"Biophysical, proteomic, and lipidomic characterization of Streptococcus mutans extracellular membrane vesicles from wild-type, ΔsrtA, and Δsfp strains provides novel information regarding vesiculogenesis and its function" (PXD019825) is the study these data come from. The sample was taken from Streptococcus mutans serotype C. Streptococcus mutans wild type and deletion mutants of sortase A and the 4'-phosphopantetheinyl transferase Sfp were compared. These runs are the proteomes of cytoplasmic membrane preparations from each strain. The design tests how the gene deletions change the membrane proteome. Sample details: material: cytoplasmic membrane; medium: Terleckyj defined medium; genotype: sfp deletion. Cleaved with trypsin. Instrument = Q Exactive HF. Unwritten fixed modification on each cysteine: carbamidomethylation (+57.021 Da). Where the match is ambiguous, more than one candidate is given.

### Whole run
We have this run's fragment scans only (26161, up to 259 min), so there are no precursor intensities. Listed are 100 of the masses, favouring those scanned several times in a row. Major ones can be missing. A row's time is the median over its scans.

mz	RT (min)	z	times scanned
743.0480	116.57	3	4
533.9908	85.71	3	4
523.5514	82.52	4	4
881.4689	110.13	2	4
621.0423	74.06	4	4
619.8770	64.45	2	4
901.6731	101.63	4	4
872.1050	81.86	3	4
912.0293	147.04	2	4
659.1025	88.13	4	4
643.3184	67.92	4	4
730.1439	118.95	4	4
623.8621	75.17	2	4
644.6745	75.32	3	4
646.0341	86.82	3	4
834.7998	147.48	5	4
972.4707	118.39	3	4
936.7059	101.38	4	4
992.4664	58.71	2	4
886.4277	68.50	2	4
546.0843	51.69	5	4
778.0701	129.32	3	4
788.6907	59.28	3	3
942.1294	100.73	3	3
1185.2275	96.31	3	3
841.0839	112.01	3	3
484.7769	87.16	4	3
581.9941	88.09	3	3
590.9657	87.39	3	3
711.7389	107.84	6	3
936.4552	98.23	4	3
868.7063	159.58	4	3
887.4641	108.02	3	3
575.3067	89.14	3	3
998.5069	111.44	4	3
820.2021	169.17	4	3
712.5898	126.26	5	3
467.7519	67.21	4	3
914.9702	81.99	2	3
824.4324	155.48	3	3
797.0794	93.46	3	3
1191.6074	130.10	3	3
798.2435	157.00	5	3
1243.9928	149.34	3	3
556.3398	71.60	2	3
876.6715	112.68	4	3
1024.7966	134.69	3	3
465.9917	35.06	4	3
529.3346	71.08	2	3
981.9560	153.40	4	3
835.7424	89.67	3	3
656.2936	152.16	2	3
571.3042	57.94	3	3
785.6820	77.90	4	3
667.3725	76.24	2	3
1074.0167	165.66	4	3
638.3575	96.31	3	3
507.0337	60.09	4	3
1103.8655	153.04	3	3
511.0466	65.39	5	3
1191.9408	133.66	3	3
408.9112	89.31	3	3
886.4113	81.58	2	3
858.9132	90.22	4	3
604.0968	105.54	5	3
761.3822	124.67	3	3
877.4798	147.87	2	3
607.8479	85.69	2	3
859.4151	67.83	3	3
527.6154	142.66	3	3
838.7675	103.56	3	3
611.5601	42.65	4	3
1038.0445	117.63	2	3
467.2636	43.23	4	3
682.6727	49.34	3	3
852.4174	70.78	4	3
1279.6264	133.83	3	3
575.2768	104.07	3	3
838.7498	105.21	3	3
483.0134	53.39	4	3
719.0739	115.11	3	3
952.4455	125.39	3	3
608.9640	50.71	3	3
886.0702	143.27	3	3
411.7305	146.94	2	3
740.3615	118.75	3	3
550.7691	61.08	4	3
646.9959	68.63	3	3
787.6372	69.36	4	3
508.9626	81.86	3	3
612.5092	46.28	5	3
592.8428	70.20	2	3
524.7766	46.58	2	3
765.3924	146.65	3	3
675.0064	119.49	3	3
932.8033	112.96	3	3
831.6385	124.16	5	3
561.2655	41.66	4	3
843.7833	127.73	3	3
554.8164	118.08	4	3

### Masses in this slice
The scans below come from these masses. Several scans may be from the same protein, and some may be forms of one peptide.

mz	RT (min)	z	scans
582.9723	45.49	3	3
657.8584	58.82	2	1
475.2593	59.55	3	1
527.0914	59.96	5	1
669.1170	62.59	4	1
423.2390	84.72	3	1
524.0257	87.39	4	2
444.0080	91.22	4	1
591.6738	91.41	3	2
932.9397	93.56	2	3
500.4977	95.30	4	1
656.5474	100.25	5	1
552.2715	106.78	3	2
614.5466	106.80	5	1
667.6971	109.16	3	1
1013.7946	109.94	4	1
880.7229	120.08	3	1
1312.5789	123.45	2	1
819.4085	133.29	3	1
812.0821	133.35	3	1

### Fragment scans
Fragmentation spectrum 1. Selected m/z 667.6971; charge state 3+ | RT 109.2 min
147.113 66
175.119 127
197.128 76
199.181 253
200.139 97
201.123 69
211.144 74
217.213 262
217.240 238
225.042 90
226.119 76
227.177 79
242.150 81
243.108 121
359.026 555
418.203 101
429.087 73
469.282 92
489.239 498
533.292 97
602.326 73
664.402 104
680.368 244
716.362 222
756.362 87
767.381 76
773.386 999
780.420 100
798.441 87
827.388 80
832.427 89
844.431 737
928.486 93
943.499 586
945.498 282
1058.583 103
Proposed peptide: ILNQIESFIVAGNLANER
Confidence: near certain
Fragment annotation:
* 175.119 = y1
* 199.181 = a2
* 227.177 = b2
* 242.150 = int(QI)
* 243.108 = int(NQ)
* 418.203 = y3
* 469.282 = b4
* 489.239 = y4
* 602.326 = y5
* 716.362 = y6
* 756.362 = y7-NH3
* 773.386 = y7
* 780.420 = b7-H2O
* 798.441 = b7
* 827.388 = y8-NH3
* 844.431 = y8
* 928.486 = b8-NH3
* 943.499 = y9
* 945.498 = b8
* 1058.583 = b9

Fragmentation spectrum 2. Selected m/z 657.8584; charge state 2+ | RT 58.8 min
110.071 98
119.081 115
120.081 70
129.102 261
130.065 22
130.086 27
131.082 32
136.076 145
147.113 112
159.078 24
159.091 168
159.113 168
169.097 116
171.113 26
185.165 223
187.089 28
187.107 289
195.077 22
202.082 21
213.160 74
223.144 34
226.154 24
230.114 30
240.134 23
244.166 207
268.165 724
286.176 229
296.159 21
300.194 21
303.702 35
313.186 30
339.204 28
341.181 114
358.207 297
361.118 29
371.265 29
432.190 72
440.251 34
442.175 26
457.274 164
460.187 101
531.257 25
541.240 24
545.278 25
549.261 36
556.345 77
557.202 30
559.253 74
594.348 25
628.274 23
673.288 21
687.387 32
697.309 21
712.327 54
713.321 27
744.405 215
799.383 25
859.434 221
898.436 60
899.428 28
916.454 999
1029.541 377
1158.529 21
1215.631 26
Proposed peptide: VSVIGN[+0.9840]GMVVNPK
Confidence: near certain
Fragment annotation:
* 129.102 = y1-H2O
* 130.086 = y1-NH3
* 147.113 = y1
* 159.113 = a2
* 169.097 = b2-H2O
* 171.113 = int(IG)
* 185.165 = int(VI-CO)
* 187.107 = b2
* 213.160 = int(VI)
* 226.154 = y2-H2O
* 244.166 = y2
* 268.165 = b3-H2O
* 286.176 = b3
* 300.194 = int(SVI)
* 313.186 = int(VVN)
* 341.181 = y3-NH3
* 358.207 = y3
* 361.118 = int(GN[+0.9840]GM)
* 440.251 = y4-NH3
* 457.274 = y4
* 556.345 = y5
* 687.387 = y6
* 744.405 = y7
* 859.434 = y8
* 899.428 = y9-NH3
* 916.454 = y9
* 1029.541 = y10
* 1215.631 = y12

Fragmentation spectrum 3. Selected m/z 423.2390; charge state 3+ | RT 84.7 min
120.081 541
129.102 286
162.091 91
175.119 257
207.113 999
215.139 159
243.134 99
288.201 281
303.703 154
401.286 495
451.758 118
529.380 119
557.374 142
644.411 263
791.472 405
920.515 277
Proposed peptide: SFIEFDKLLR
Confidence: near certain
Fragment annotation:
* 120.081 = F immonium
* 175.119 = y1
* 207.113 = a2
* 215.139 = int(IE-CO)
* 243.134 = int(IE)
* 288.201 = y2
* 401.286 = y3
* 451.758 = y7-H2O++
* 529.380 = y4
* 644.411 = y5
* 791.472 = y6
* 920.515 = y7

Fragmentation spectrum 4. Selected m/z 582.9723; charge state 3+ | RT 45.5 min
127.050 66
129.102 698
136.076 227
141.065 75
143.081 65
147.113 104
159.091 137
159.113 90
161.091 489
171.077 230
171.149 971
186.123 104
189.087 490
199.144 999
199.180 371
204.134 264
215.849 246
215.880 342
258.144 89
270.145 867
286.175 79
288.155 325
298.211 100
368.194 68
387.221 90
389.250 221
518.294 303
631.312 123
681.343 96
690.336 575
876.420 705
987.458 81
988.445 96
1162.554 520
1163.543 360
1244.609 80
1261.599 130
Proposed peptide: TSVVVVGTQWGDEGKGK
Confidence: near certain
Fragment annotation:
* 129.102 = y1-H2O
* 147.113 = y1
* 159.091 = W immonium
* 161.091 = a2
* 171.077 = b2-H2O
* 171.149 = int(VV-CO)
* 186.123 = y2-H2O
* 189.087 = b2
* 199.144 = int(VV)
* 204.134 = y2
* 258.144 = int(VGT)
* 270.145 = b3-H2O
* 286.175 = int(SVV)
* 288.155 = b3
* 298.211 = int(VVV)
* 387.221 = b4
* 389.250 = y4
* 518.294 = y5
* 631.312 = y12++
* 690.336 = y7
* 876.420 = y8
* 987.458 = y9-NH3
* 1162.554 = y11

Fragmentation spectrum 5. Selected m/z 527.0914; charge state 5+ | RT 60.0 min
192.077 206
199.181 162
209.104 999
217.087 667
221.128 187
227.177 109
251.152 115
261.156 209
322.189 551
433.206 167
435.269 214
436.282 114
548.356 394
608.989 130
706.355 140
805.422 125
Proposed peptide: AHIILPYHIKLDQLQEASKGDNK
Confidence: very likely
Fragment annotation:
* 199.181 = int(II-CO)
* 209.104 = b2
* 227.177 = int(II)
* 251.152 = int(HI)
* 261.156 = y2
* 322.189 = b3
* 433.206 = y4
* 435.269 = b4
* 548.356 = b5

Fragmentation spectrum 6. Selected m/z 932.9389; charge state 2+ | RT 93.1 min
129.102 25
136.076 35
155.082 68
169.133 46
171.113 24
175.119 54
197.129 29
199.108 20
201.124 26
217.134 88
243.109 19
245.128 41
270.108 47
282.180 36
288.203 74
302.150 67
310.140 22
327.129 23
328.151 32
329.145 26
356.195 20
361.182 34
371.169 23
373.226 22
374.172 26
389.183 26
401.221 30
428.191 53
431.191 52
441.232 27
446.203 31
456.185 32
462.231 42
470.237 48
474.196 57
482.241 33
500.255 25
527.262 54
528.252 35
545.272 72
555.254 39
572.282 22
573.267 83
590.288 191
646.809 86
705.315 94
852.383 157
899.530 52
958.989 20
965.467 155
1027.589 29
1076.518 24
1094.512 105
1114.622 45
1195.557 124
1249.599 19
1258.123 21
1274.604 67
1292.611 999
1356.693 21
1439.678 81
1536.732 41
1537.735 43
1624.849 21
Proposed peptide: VGDGPFPTELFDQTGER
Confidence: near certain
Fragment annotation:
* 129.102 = a2
* 155.082 = int(GP)
* 171.113 = int(PT-CO)
* 175.119 = y1
* 199.108 = int(PT)
* 217.134 = int(PF-CO)
* 245.128 = int(PF)
* 270.108 = int(DGP)
* 302.150 = int(GPF)
* 310.140 = int(PTE-H2O)
* 327.129 = int(GDGP)
* 328.151 = int(PTE)
* 329.145 = b4
* 361.182 = y3
* 441.232 = int(PTEL)
* 462.231 = y4
* 545.272 = a6
* 555.254 = b6-H2O
* 572.282 = y5-H2O
* 573.267 = b6
* 590.288 = y5
* 646.809 = y11++
* 705.315 = y6
* 852.383 = y7
* 965.467 = y8
* 1094.512 = y9
* 1195.557 = y10
* 1274.604 = y11-H2O
* 1292.611 = y11
* 1439.678 = y12
* 1536.732 = y13
* 1537.735 = y13 13C

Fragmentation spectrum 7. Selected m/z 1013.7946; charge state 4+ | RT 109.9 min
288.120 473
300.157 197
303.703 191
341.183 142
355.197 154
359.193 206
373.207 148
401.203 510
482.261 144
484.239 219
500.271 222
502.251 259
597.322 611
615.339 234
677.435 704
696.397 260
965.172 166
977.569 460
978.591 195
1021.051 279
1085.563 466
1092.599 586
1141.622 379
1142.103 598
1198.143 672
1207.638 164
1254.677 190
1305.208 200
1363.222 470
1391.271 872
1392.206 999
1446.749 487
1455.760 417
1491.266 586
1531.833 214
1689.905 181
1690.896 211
Proposed peptide: TLTGELVASSLAQGDTILIENHVGTPVKDDGKDYLIIR
Confidence: very likely
Fragment annotation:
* 288.120 = int(TGE)
* 355.197 = b4-H2O
* 359.193 = int(ASSL)
* 373.207 = b4
* 401.203 = int(LTGE)
* 484.239 = b5-H2O
* 502.251 = b5
* 597.322 = b6-H2O
* 615.339 = b6
* 677.435 = y5
* 696.397 = b7-H2O
* 977.569 = y8
* 1092.599 = y9
* 1141.622 = y20++
* 1198.143 = y21++
* 1207.638 = y10
* 1254.677 = y22++
* 1305.208 = y23++
* 1446.749 = y26-NH3++
* 1531.833 = y13
* 1689.905 = y15
* 1690.896 = y15 13C

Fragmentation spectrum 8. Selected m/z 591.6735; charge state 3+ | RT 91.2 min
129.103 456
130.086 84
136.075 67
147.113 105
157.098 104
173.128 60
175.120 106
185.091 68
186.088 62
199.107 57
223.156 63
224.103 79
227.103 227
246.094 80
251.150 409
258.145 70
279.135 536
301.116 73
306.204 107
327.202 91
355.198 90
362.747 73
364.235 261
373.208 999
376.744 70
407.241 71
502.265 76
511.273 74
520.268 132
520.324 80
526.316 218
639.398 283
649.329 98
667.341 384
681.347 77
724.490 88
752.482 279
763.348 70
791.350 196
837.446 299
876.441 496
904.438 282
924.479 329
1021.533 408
Proposed peptide: FKLHLIPSGIFFPEK
Confidence: near certain
Fragment annotation:
* 129.103 = y1-H2O
* 130.086 = y1-NH3
* 147.113 = y1
* 157.098 = int(PS-CO)
* 185.091 = int(PS)
* 199.107 = int(PE-CO)
* 223.156 = int(LH-CO)
* 227.103 = int(PE)
* 251.150 = int(LH)
* 258.145 = y2-H2O
* 355.198 = y3-H2O
* 364.235 = int(LHL)
* 373.208 = y3
* 376.744 = b6++
* 502.265 = y4-H2O
* 511.273 = y9++
* 520.268 = y4
* 526.316 = b4
* 639.398 = b5
* 649.329 = y5-H2O
* 667.341 = y5
* 724.490 = a6
* 752.482 = b6
* 837.446 = y7
* 924.479 = y8
* 1021.533 = y9

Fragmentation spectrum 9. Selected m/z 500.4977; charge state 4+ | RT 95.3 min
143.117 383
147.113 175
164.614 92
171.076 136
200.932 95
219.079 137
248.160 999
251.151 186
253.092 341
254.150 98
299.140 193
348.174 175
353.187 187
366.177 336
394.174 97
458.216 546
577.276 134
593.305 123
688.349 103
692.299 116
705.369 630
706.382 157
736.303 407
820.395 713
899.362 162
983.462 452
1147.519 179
Proposed peptide: GGLLHDLFYYDWRDTK
Confidence: very likely
Fragment annotation:
* 147.113 = y1
* 248.160 = y2
* 251.151 = int(LH)
* 253.092 = int(HD)
* 353.187 = y5++
* 366.177 = int(LHD)
* 458.216 = int(DWR)
* 593.305 = b6
* 688.349 = y5-NH3
* 705.369 = y5
* 706.382 = b7
* 820.395 = y6
* 983.462 = y7

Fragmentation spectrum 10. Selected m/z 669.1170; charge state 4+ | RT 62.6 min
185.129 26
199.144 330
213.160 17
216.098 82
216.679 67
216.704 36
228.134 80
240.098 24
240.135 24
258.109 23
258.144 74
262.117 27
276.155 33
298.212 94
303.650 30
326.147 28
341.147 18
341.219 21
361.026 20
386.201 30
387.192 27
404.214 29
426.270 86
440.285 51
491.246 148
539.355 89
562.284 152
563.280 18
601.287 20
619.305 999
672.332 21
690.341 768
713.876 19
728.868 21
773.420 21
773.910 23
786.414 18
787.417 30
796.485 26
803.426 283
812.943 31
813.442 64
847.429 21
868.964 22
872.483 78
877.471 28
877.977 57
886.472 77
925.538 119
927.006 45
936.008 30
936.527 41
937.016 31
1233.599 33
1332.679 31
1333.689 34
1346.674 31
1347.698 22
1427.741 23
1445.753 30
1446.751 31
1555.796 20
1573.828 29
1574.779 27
Proposed peptide: VVVQLKEEKEQTVGGFVLAGASQEK
Confidence: near certain
Fragment annotation:
* 185.129 = int(LA)
* 199.144 = b2
* 213.160 = int(VL)
* 216.098 = int(SQ)
* 228.134 = int(VQ)
* 240.098 = int(EQ-H2O)
* 258.109 = int(EQ)
* 258.144 = y2-H2O
* 262.117 = int(GGF)
* 276.155 = y2
* 298.212 = b3
* 341.219 = int(VQL)
* 386.201 = y3-H2O
* 404.214 = y3
* 426.270 = b4
* 440.285 = int(VVQL)
* 491.246 = y4
* 539.355 = b5
* 562.284 = y5
* 619.305 = y6
* 672.332 = y7-H2O
* 690.341 = y7
* 796.485 = b7
* 803.426 = y8
* 812.943 = b15++
* 877.471 = b16-H2O++
* 877.977 = b16-NH3++
* 925.538 = b8
* 927.006 = b17-H2O++
* 936.008 = b17++

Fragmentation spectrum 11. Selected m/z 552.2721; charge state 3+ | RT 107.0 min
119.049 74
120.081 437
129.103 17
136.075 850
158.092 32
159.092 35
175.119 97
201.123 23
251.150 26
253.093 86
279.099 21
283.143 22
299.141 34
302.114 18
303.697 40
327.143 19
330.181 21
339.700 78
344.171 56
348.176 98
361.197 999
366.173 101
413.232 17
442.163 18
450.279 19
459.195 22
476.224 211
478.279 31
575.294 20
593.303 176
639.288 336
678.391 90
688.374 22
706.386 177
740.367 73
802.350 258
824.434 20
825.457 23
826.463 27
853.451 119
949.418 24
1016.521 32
Against scan 9, the neutral mass is about 344.17 Da lighter. Recurring here: scan 9's b6 and b7. Shifted by that mass: scan 9's y5 to 361.197 (y2 here), y6 to 476.224 (y3 here), y7 to 639.288 (y4 here).
Proposed peptide: GGLLHDLFYYDWR
Confidence: near certain
Fragment annotation:
* 120.081 = F immonium
* 136.075 = Y immonium
* 158.092 = y1-NH3
* 159.092 = W immonium
* 175.119 = y1
* 251.150 = int(LH)
* 253.093 = int(HD)
* 279.099 = int(YD)
* 302.114 = int(DW)
* 344.171 = y2-NH3
* 361.197 = y2
* 450.279 = a5
* 459.195 = y3-NH3
* 476.224 = y3
* 478.279 = b5
* 575.294 = b6-H2O
* 593.303 = b6
* 639.288 = y4
* 678.391 = a7
* 688.374 = b7-H2O
* 706.386 = b7
* 802.350 = y5
* 825.457 = a8
* 853.451 = b8
* 949.418 = y6
* 1016.521 = b9

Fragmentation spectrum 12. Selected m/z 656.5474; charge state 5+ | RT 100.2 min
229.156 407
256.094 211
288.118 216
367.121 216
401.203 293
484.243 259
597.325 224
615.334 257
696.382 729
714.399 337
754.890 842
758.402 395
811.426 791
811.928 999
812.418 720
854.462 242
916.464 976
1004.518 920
Compared with scan 7, the neutral mass is about 773.45 Da lighter. The peaks in common include scan 7's b6. Moved by the same mass, divided by the ion's charge: that scan's y13 to 758.402 (y7 here), y15 to 916.464 (y9 here), y20++ to 754.890 (y14++ here), y21++ to 811.426 (y15++ here).
Proposed peptide: TLTGELVASSLAQGDTILIENHVGTPVKDDGK
Confidence: toss-up
Fragment annotation:
* 288.118 = int(TGE)
* 401.203 = int(LTGE)
* 484.243 = b5-H2O
* 597.325 = b6-H2O
* 615.334 = b6
* 696.382 = b7-H2O
* 714.399 = b7
* 754.890 = y14++
* 758.402 = y7
* 811.426 = y15++
* 811.928 = y15++ 13C
* 854.462 = b9-H2O
* 916.464 = y9
* 1004.518 = y19++

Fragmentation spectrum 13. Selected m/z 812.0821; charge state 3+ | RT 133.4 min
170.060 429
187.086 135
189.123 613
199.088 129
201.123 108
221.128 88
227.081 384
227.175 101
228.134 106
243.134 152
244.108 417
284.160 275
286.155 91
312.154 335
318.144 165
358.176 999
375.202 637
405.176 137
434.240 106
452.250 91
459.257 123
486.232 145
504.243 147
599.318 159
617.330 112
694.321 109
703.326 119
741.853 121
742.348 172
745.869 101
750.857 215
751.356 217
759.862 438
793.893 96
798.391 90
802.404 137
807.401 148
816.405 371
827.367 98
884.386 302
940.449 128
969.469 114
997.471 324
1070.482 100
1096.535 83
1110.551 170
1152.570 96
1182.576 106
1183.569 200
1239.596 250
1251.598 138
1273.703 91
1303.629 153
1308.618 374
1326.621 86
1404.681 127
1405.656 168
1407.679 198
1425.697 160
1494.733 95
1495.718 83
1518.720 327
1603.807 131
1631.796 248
Proposed peptide: ISTFSVGPDRDQTNILESVWGL
Confidence: very likely
Fragment annotation:
* 189.123 = y2
* 201.123 = b2
* 284.160 = b3-H2O
* 375.202 = y3
* 617.330 = b6-H2O
* 694.321 = b13-NH3++
* 750.857 = b14-H2O++
* 751.356 = b14-NH3++
* 759.862 = b14++
* 807.401 = b15-H2O++
* 816.405 = b15++
* 1152.570 = y21-NH3++
* 1303.629 = b12
* 1404.681 = b13
* 1518.720 = b14
* 1603.807 = a15
* 1631.796 = b15

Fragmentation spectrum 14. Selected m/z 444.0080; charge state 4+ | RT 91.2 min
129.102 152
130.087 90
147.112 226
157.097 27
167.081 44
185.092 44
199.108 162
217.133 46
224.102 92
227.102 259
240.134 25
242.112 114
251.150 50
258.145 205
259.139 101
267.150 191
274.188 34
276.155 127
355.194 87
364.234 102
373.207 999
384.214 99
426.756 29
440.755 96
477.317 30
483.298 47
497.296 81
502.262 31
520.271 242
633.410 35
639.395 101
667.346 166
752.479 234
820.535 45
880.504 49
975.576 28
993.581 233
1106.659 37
Same neutral mass as scan 8, in a different charge state and at about the same time. Recurring here: that scan's b5, b6, y1, y3, y4 and y5.
Proposed peptide: FKLHLIPSGIFFPEK
Confidence: near certain
Fragment annotation:
* 129.102 = y1-H2O
* 130.087 = y1-NH3
* 147.112 = y1
* 157.097 = int(PS-CO)
* 167.081 = int(PS-H2O)
* 185.092 = int(PS)
* 199.108 = int(PE-CO)
* 224.102 = int(PSG-H2O)
* 227.102 = int(PE)
* 242.112 = int(PSG)
* 251.150 = int(LH)
* 258.145 = y2-H2O
* 276.155 = y2
* 355.194 = y3-H2O
* 364.234 = int(LHL)
* 373.207 = y3
* 477.317 = int(LHLI)
* 497.296 = b9++
* 502.262 = y4-H2O
* 520.271 = y4
* 639.395 = b5
* 667.346 = y5
* 752.479 = b6
* 975.576 = b9-H2O
* 993.581 = b9
* 1106.659 = b10

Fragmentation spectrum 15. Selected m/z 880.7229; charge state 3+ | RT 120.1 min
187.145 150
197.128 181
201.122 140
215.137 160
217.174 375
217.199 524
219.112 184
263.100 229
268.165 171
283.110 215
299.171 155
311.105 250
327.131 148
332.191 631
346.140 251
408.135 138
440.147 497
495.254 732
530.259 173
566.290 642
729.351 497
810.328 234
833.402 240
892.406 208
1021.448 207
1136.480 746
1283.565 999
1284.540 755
Proposed peptide: M[+15.9949]YESSPVAFDTIFDEYYAYGQK
Confidence: near certain
Fragment annotation:
* 187.145 = int(TI-CO)
* 197.128 = int(PV)
* 215.137 = int(TI)
* 219.112 = int(AF)
* 263.100 = int(FD)
* 268.165 = int(PVA)
* 283.110 = a2
* 311.105 = b2
* 327.131 = int(YY)
* 332.191 = y3
* 408.135 = int(DEY)
* 440.147 = b3
* 495.254 = y4
* 530.259 = int(PVAFD)
* 566.290 = y5
* 729.351 = y6
* 810.328 = b7
* 892.406 = y7
* 1021.448 = y8
* 1136.480 = y9
* 1283.565 = y10

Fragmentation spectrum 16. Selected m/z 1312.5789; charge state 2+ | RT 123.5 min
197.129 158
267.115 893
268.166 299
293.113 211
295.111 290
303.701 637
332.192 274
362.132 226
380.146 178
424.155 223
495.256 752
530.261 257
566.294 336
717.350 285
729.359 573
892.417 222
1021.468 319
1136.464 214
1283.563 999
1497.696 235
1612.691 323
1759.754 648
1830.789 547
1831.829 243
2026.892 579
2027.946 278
Relative to scan 15, this peptide measures about 16.00 Da lighter. Recurring here: scan 15's y3, y4, y5, y6, y7, y8 and y10. Moved by the same mass: scan 15's b3 to 424.155.
Proposed peptide: MYESSPVAFDTIFDEYYAYGQK
Confidence: near certain
Fragment annotation:
* 197.129 = int(PV)
* 267.115 = a2
* 268.166 = int(PVA)
* 293.113 = int(YE)
* 295.111 = b2
* 332.192 = y3
* 362.132 = int(YES-H2O)
* 380.146 = int(YES)
* 424.155 = b3
* 495.256 = y4
* 530.261 = int(PVAFD)
* 566.294 = y5
* 729.359 = y6
* 892.417 = y7
* 1021.468 = y8
* 1283.563 = y10
* 1497.696 = y12
* 1612.691 = y13
* 1759.754 = y14
* 1830.789 = y15

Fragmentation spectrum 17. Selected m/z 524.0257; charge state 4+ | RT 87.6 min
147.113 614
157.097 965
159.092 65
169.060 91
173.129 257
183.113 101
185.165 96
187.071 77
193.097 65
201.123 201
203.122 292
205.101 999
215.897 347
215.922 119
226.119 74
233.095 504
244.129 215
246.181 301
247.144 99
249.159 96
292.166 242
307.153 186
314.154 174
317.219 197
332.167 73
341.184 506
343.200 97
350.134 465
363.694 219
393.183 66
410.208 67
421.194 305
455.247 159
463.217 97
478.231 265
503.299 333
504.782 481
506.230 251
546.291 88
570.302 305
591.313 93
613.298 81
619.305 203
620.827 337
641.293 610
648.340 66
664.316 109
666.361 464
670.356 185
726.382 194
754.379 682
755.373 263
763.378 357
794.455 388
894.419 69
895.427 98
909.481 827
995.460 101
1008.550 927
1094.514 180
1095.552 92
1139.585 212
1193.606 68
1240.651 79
Proposed peptide: YKEGYIVTMVDKYWAVK
Confidence: near certain
Fragment annotation:
* 147.113 = y1
* 159.092 = W immonium
* 169.060 = int(EG-H2O)
* 173.129 = int(VT-CO)
* 183.113 = int(VT-H2O)
* 187.071 = int(EG)
* 201.123 = int(VT)
* 205.101 = int(TM-CO)
* 233.095 = int(TM)
* 244.129 = int(DK)
* 246.181 = y2
* 292.166 = b2
* 314.154 = int(VTM-H2O)
* 317.219 = y3
* 332.167 = int(VTM)
* 343.200 = int(VDK)
* 350.134 = int(EGY)
* 455.247 = y7++
* 463.217 = int(EGYI)
* 478.231 = b4
* 503.299 = y4
* 504.782 = y8++
* 570.302 = y9++
* 613.298 = a5
* 620.827 = y10++
* 641.293 = b5
* 666.361 = y5
* 670.356 = y11++
* 726.382 = a6
* 754.379 = b6
* 794.455 = y6
* 909.481 = y7
* 1008.550 = y8
* 1139.585 = y9
* 1240.651 = y10

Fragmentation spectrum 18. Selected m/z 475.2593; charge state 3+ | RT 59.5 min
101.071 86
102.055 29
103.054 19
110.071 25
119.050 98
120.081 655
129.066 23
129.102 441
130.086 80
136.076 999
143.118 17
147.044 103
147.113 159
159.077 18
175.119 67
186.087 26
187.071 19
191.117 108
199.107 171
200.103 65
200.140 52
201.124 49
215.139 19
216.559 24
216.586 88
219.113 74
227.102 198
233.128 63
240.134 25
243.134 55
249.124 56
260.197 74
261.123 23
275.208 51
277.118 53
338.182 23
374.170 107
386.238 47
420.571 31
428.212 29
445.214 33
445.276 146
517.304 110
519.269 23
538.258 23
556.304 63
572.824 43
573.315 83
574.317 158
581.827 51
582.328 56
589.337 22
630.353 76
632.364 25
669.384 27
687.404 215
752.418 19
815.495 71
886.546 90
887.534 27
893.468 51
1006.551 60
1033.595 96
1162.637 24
Proposed peptide: FAAQLNFDIEKK
Confidence: very likely
Fragment annotation:
* 101.071 = Q immonium
* 102.055 = E immonium
* 120.081 = F immonium
* 129.102 = y1-H2O
* 130.086 = y1-NH3
* 147.113 = y1
* 191.117 = a2
* 219.113 = b2
* 275.208 = y2
* 386.238 = y3-H2O
* 632.364 = y5
* 893.468 = y7
* 1006.551 = y8
Another precursor seems to contribute: YPEFAKLEGQLK/3 at m/z 474.93, with y2 260.197, b2 261.123, y4 445.276, y5 574.317, y6 687.404, y7 815.495

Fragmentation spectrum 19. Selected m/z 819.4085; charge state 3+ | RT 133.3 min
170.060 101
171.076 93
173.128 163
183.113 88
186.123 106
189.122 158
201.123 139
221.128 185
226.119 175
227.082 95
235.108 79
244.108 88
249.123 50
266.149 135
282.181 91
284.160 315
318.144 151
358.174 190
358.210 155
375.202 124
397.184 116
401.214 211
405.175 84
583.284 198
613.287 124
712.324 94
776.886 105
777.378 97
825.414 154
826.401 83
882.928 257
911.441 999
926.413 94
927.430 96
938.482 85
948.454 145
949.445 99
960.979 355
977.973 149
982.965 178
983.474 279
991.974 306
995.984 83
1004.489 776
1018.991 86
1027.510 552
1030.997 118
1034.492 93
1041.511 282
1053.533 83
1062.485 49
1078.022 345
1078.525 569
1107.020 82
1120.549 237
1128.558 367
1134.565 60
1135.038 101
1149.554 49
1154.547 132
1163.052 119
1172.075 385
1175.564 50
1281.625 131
Against scan 13, this peptide measures about 21.98 Da heavier. Shared peaks include that scan's b2, y2 and y3.
Proposed peptide: ISTFSVGPDRDQTNILESVWGL with a sodium ion in place of a proton (+21.982 Da); the site is not settled
Confidence: very likely
Fragment annotation:
* 173.128 = a2
* 183.113 = b2-H2O
* 189.122 = y2
* 201.123 = b2
* 221.128 = int(TF-CO)
* 235.108 = int(FS)
* 244.108 = int(WG)
* 249.123 = int(TF)
* 284.160 = b3-H2O
* 375.202 = y3
* 712.324 = y6
* 776.886 = y13++
* 825.414 = y7
* 882.928 = y15++
* 911.441 = y16++
* 938.482 = y8
* 948.454 = b17++
* 960.979 = y17++
* 982.965 = b18-H2O++
* 983.474 = b18-NH3++
* 991.974 = b18++
* 995.984 = y18-NH3++
* 1004.489 = y18++
* 1041.511 = b19++
* 1078.022 = y19++
* 1078.525 = y19++ 13C
* 1128.558 = y20++
* 1134.565 = b20++
* 1154.547 = b21-NH3++
* 1163.052 = b21++
* 1172.075 = y21++
* 1175.564 = b11
* 1281.625 = y11

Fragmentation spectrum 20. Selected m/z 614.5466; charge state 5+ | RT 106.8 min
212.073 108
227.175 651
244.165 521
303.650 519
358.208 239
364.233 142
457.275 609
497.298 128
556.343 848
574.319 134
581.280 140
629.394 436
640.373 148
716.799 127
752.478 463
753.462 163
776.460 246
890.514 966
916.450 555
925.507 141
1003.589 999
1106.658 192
Compared with scan 2, this peptide measures about 1753.99 Da heavier. Shared peaks include scan 2's y2, y3, y4, y5 and y9.
Proposed peptide: FKLHLIPSGIFFPEKVSVIGN[+0.9840]GMVVNPK
Confidence: very likely
Fragment annotation:
* 227.175 = int(LI)
* 244.165 = y2
* 358.208 = y3
* 364.233 = int(LHL)
* 457.275 = y4
* 497.298 = b9++
* 556.343 = y5
* 752.478 = b6
* 916.450 = y9
* 1106.658 = b10

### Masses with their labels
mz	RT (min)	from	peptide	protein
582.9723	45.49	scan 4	TSVVVVGTQWGDEGKGK	purA
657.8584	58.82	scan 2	VSVIGN[+0.9840]GMVVNPK	purA
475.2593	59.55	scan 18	FAAQLNFDIEKK	cca
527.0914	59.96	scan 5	AHIILPYHIKLDQLQEASKGDNK	purA
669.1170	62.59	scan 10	VVVQLKEEKEQTVGGFVLAGASQEK	groES
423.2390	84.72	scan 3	SFIEFDKLLR	cca
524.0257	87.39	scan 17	YKEGYIVTMVDKYWAVK	HD domain-containing protein (A0AAX1K2F2)
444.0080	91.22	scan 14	FKLHLIPSGIFFPEK	purA
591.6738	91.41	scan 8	FKLHLIPSGIFFPEK	purA
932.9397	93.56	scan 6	VGDGPFPTELFDQTGER	purA
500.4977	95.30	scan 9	GGLLHDLFYYDWRDTK	HD domain-containing protein (A0AAX1K2F2)
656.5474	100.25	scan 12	TLTGELVASSLAQGDTILIENHVGTPVKDDGK (uncertain)	groES, if the peptide is right
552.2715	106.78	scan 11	GGLLHDLFYYDWR	HD domain-containing protein (A0AAX1K2F2)
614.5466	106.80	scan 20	FKLHLIPSGIFFPEKVSVIGN[+0.9840]GMVVNPK	purA
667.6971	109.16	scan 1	ILNQIESFIVAGNLANER	cca
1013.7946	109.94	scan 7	TLTGELVASSLAQGDTILIENHVGTPVKDDGKDYLIIR	groES
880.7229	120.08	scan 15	M[+15.9949]YESSPVAFDTIFDEYYAYGQK	purA
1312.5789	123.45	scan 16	MYESSPVAFDTIFDEYYAYGQK	purA
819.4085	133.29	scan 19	ISTFSVGPDRDQTNILESVWGL with a sodium ion in place of a proton (+21.982 Da) (unlocalised)	purA
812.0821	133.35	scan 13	ISTFSVGPDRDQTNILESVWGL	purA

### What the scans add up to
- Scans 1, 3 and 18: 3 peptides of CCA-adding enzyme (cca, Q8DUL8). These scans cover residues 169-180, 200-209 and 372-389 of its 401 residues.
- Scans 2, 4, 5, 6, 8, 13, 14, 15, 16, 19 and 20: 8 peptides of Adenylosuccinate synthetase (purA, Q8DW14). These scans cover residues 2-18, 50-77, 102-124, 174-195, 272-288 and 408-429 of its 429 residues.
- Scans 7 and 10: 2 peptides of Co-chaperonin GroES (groES, A0AAX1K352). These scans cover residues 9-33 and 48-85 of its 95 residues. Scan 12 may belong here too.
- Scans 9, 11 and 17: 3 peptides of HD domain-containing protein (IGS65_000170, A0AAX1K2F2). These scans cover residues 65-80 and 125-141 of its 167 residues.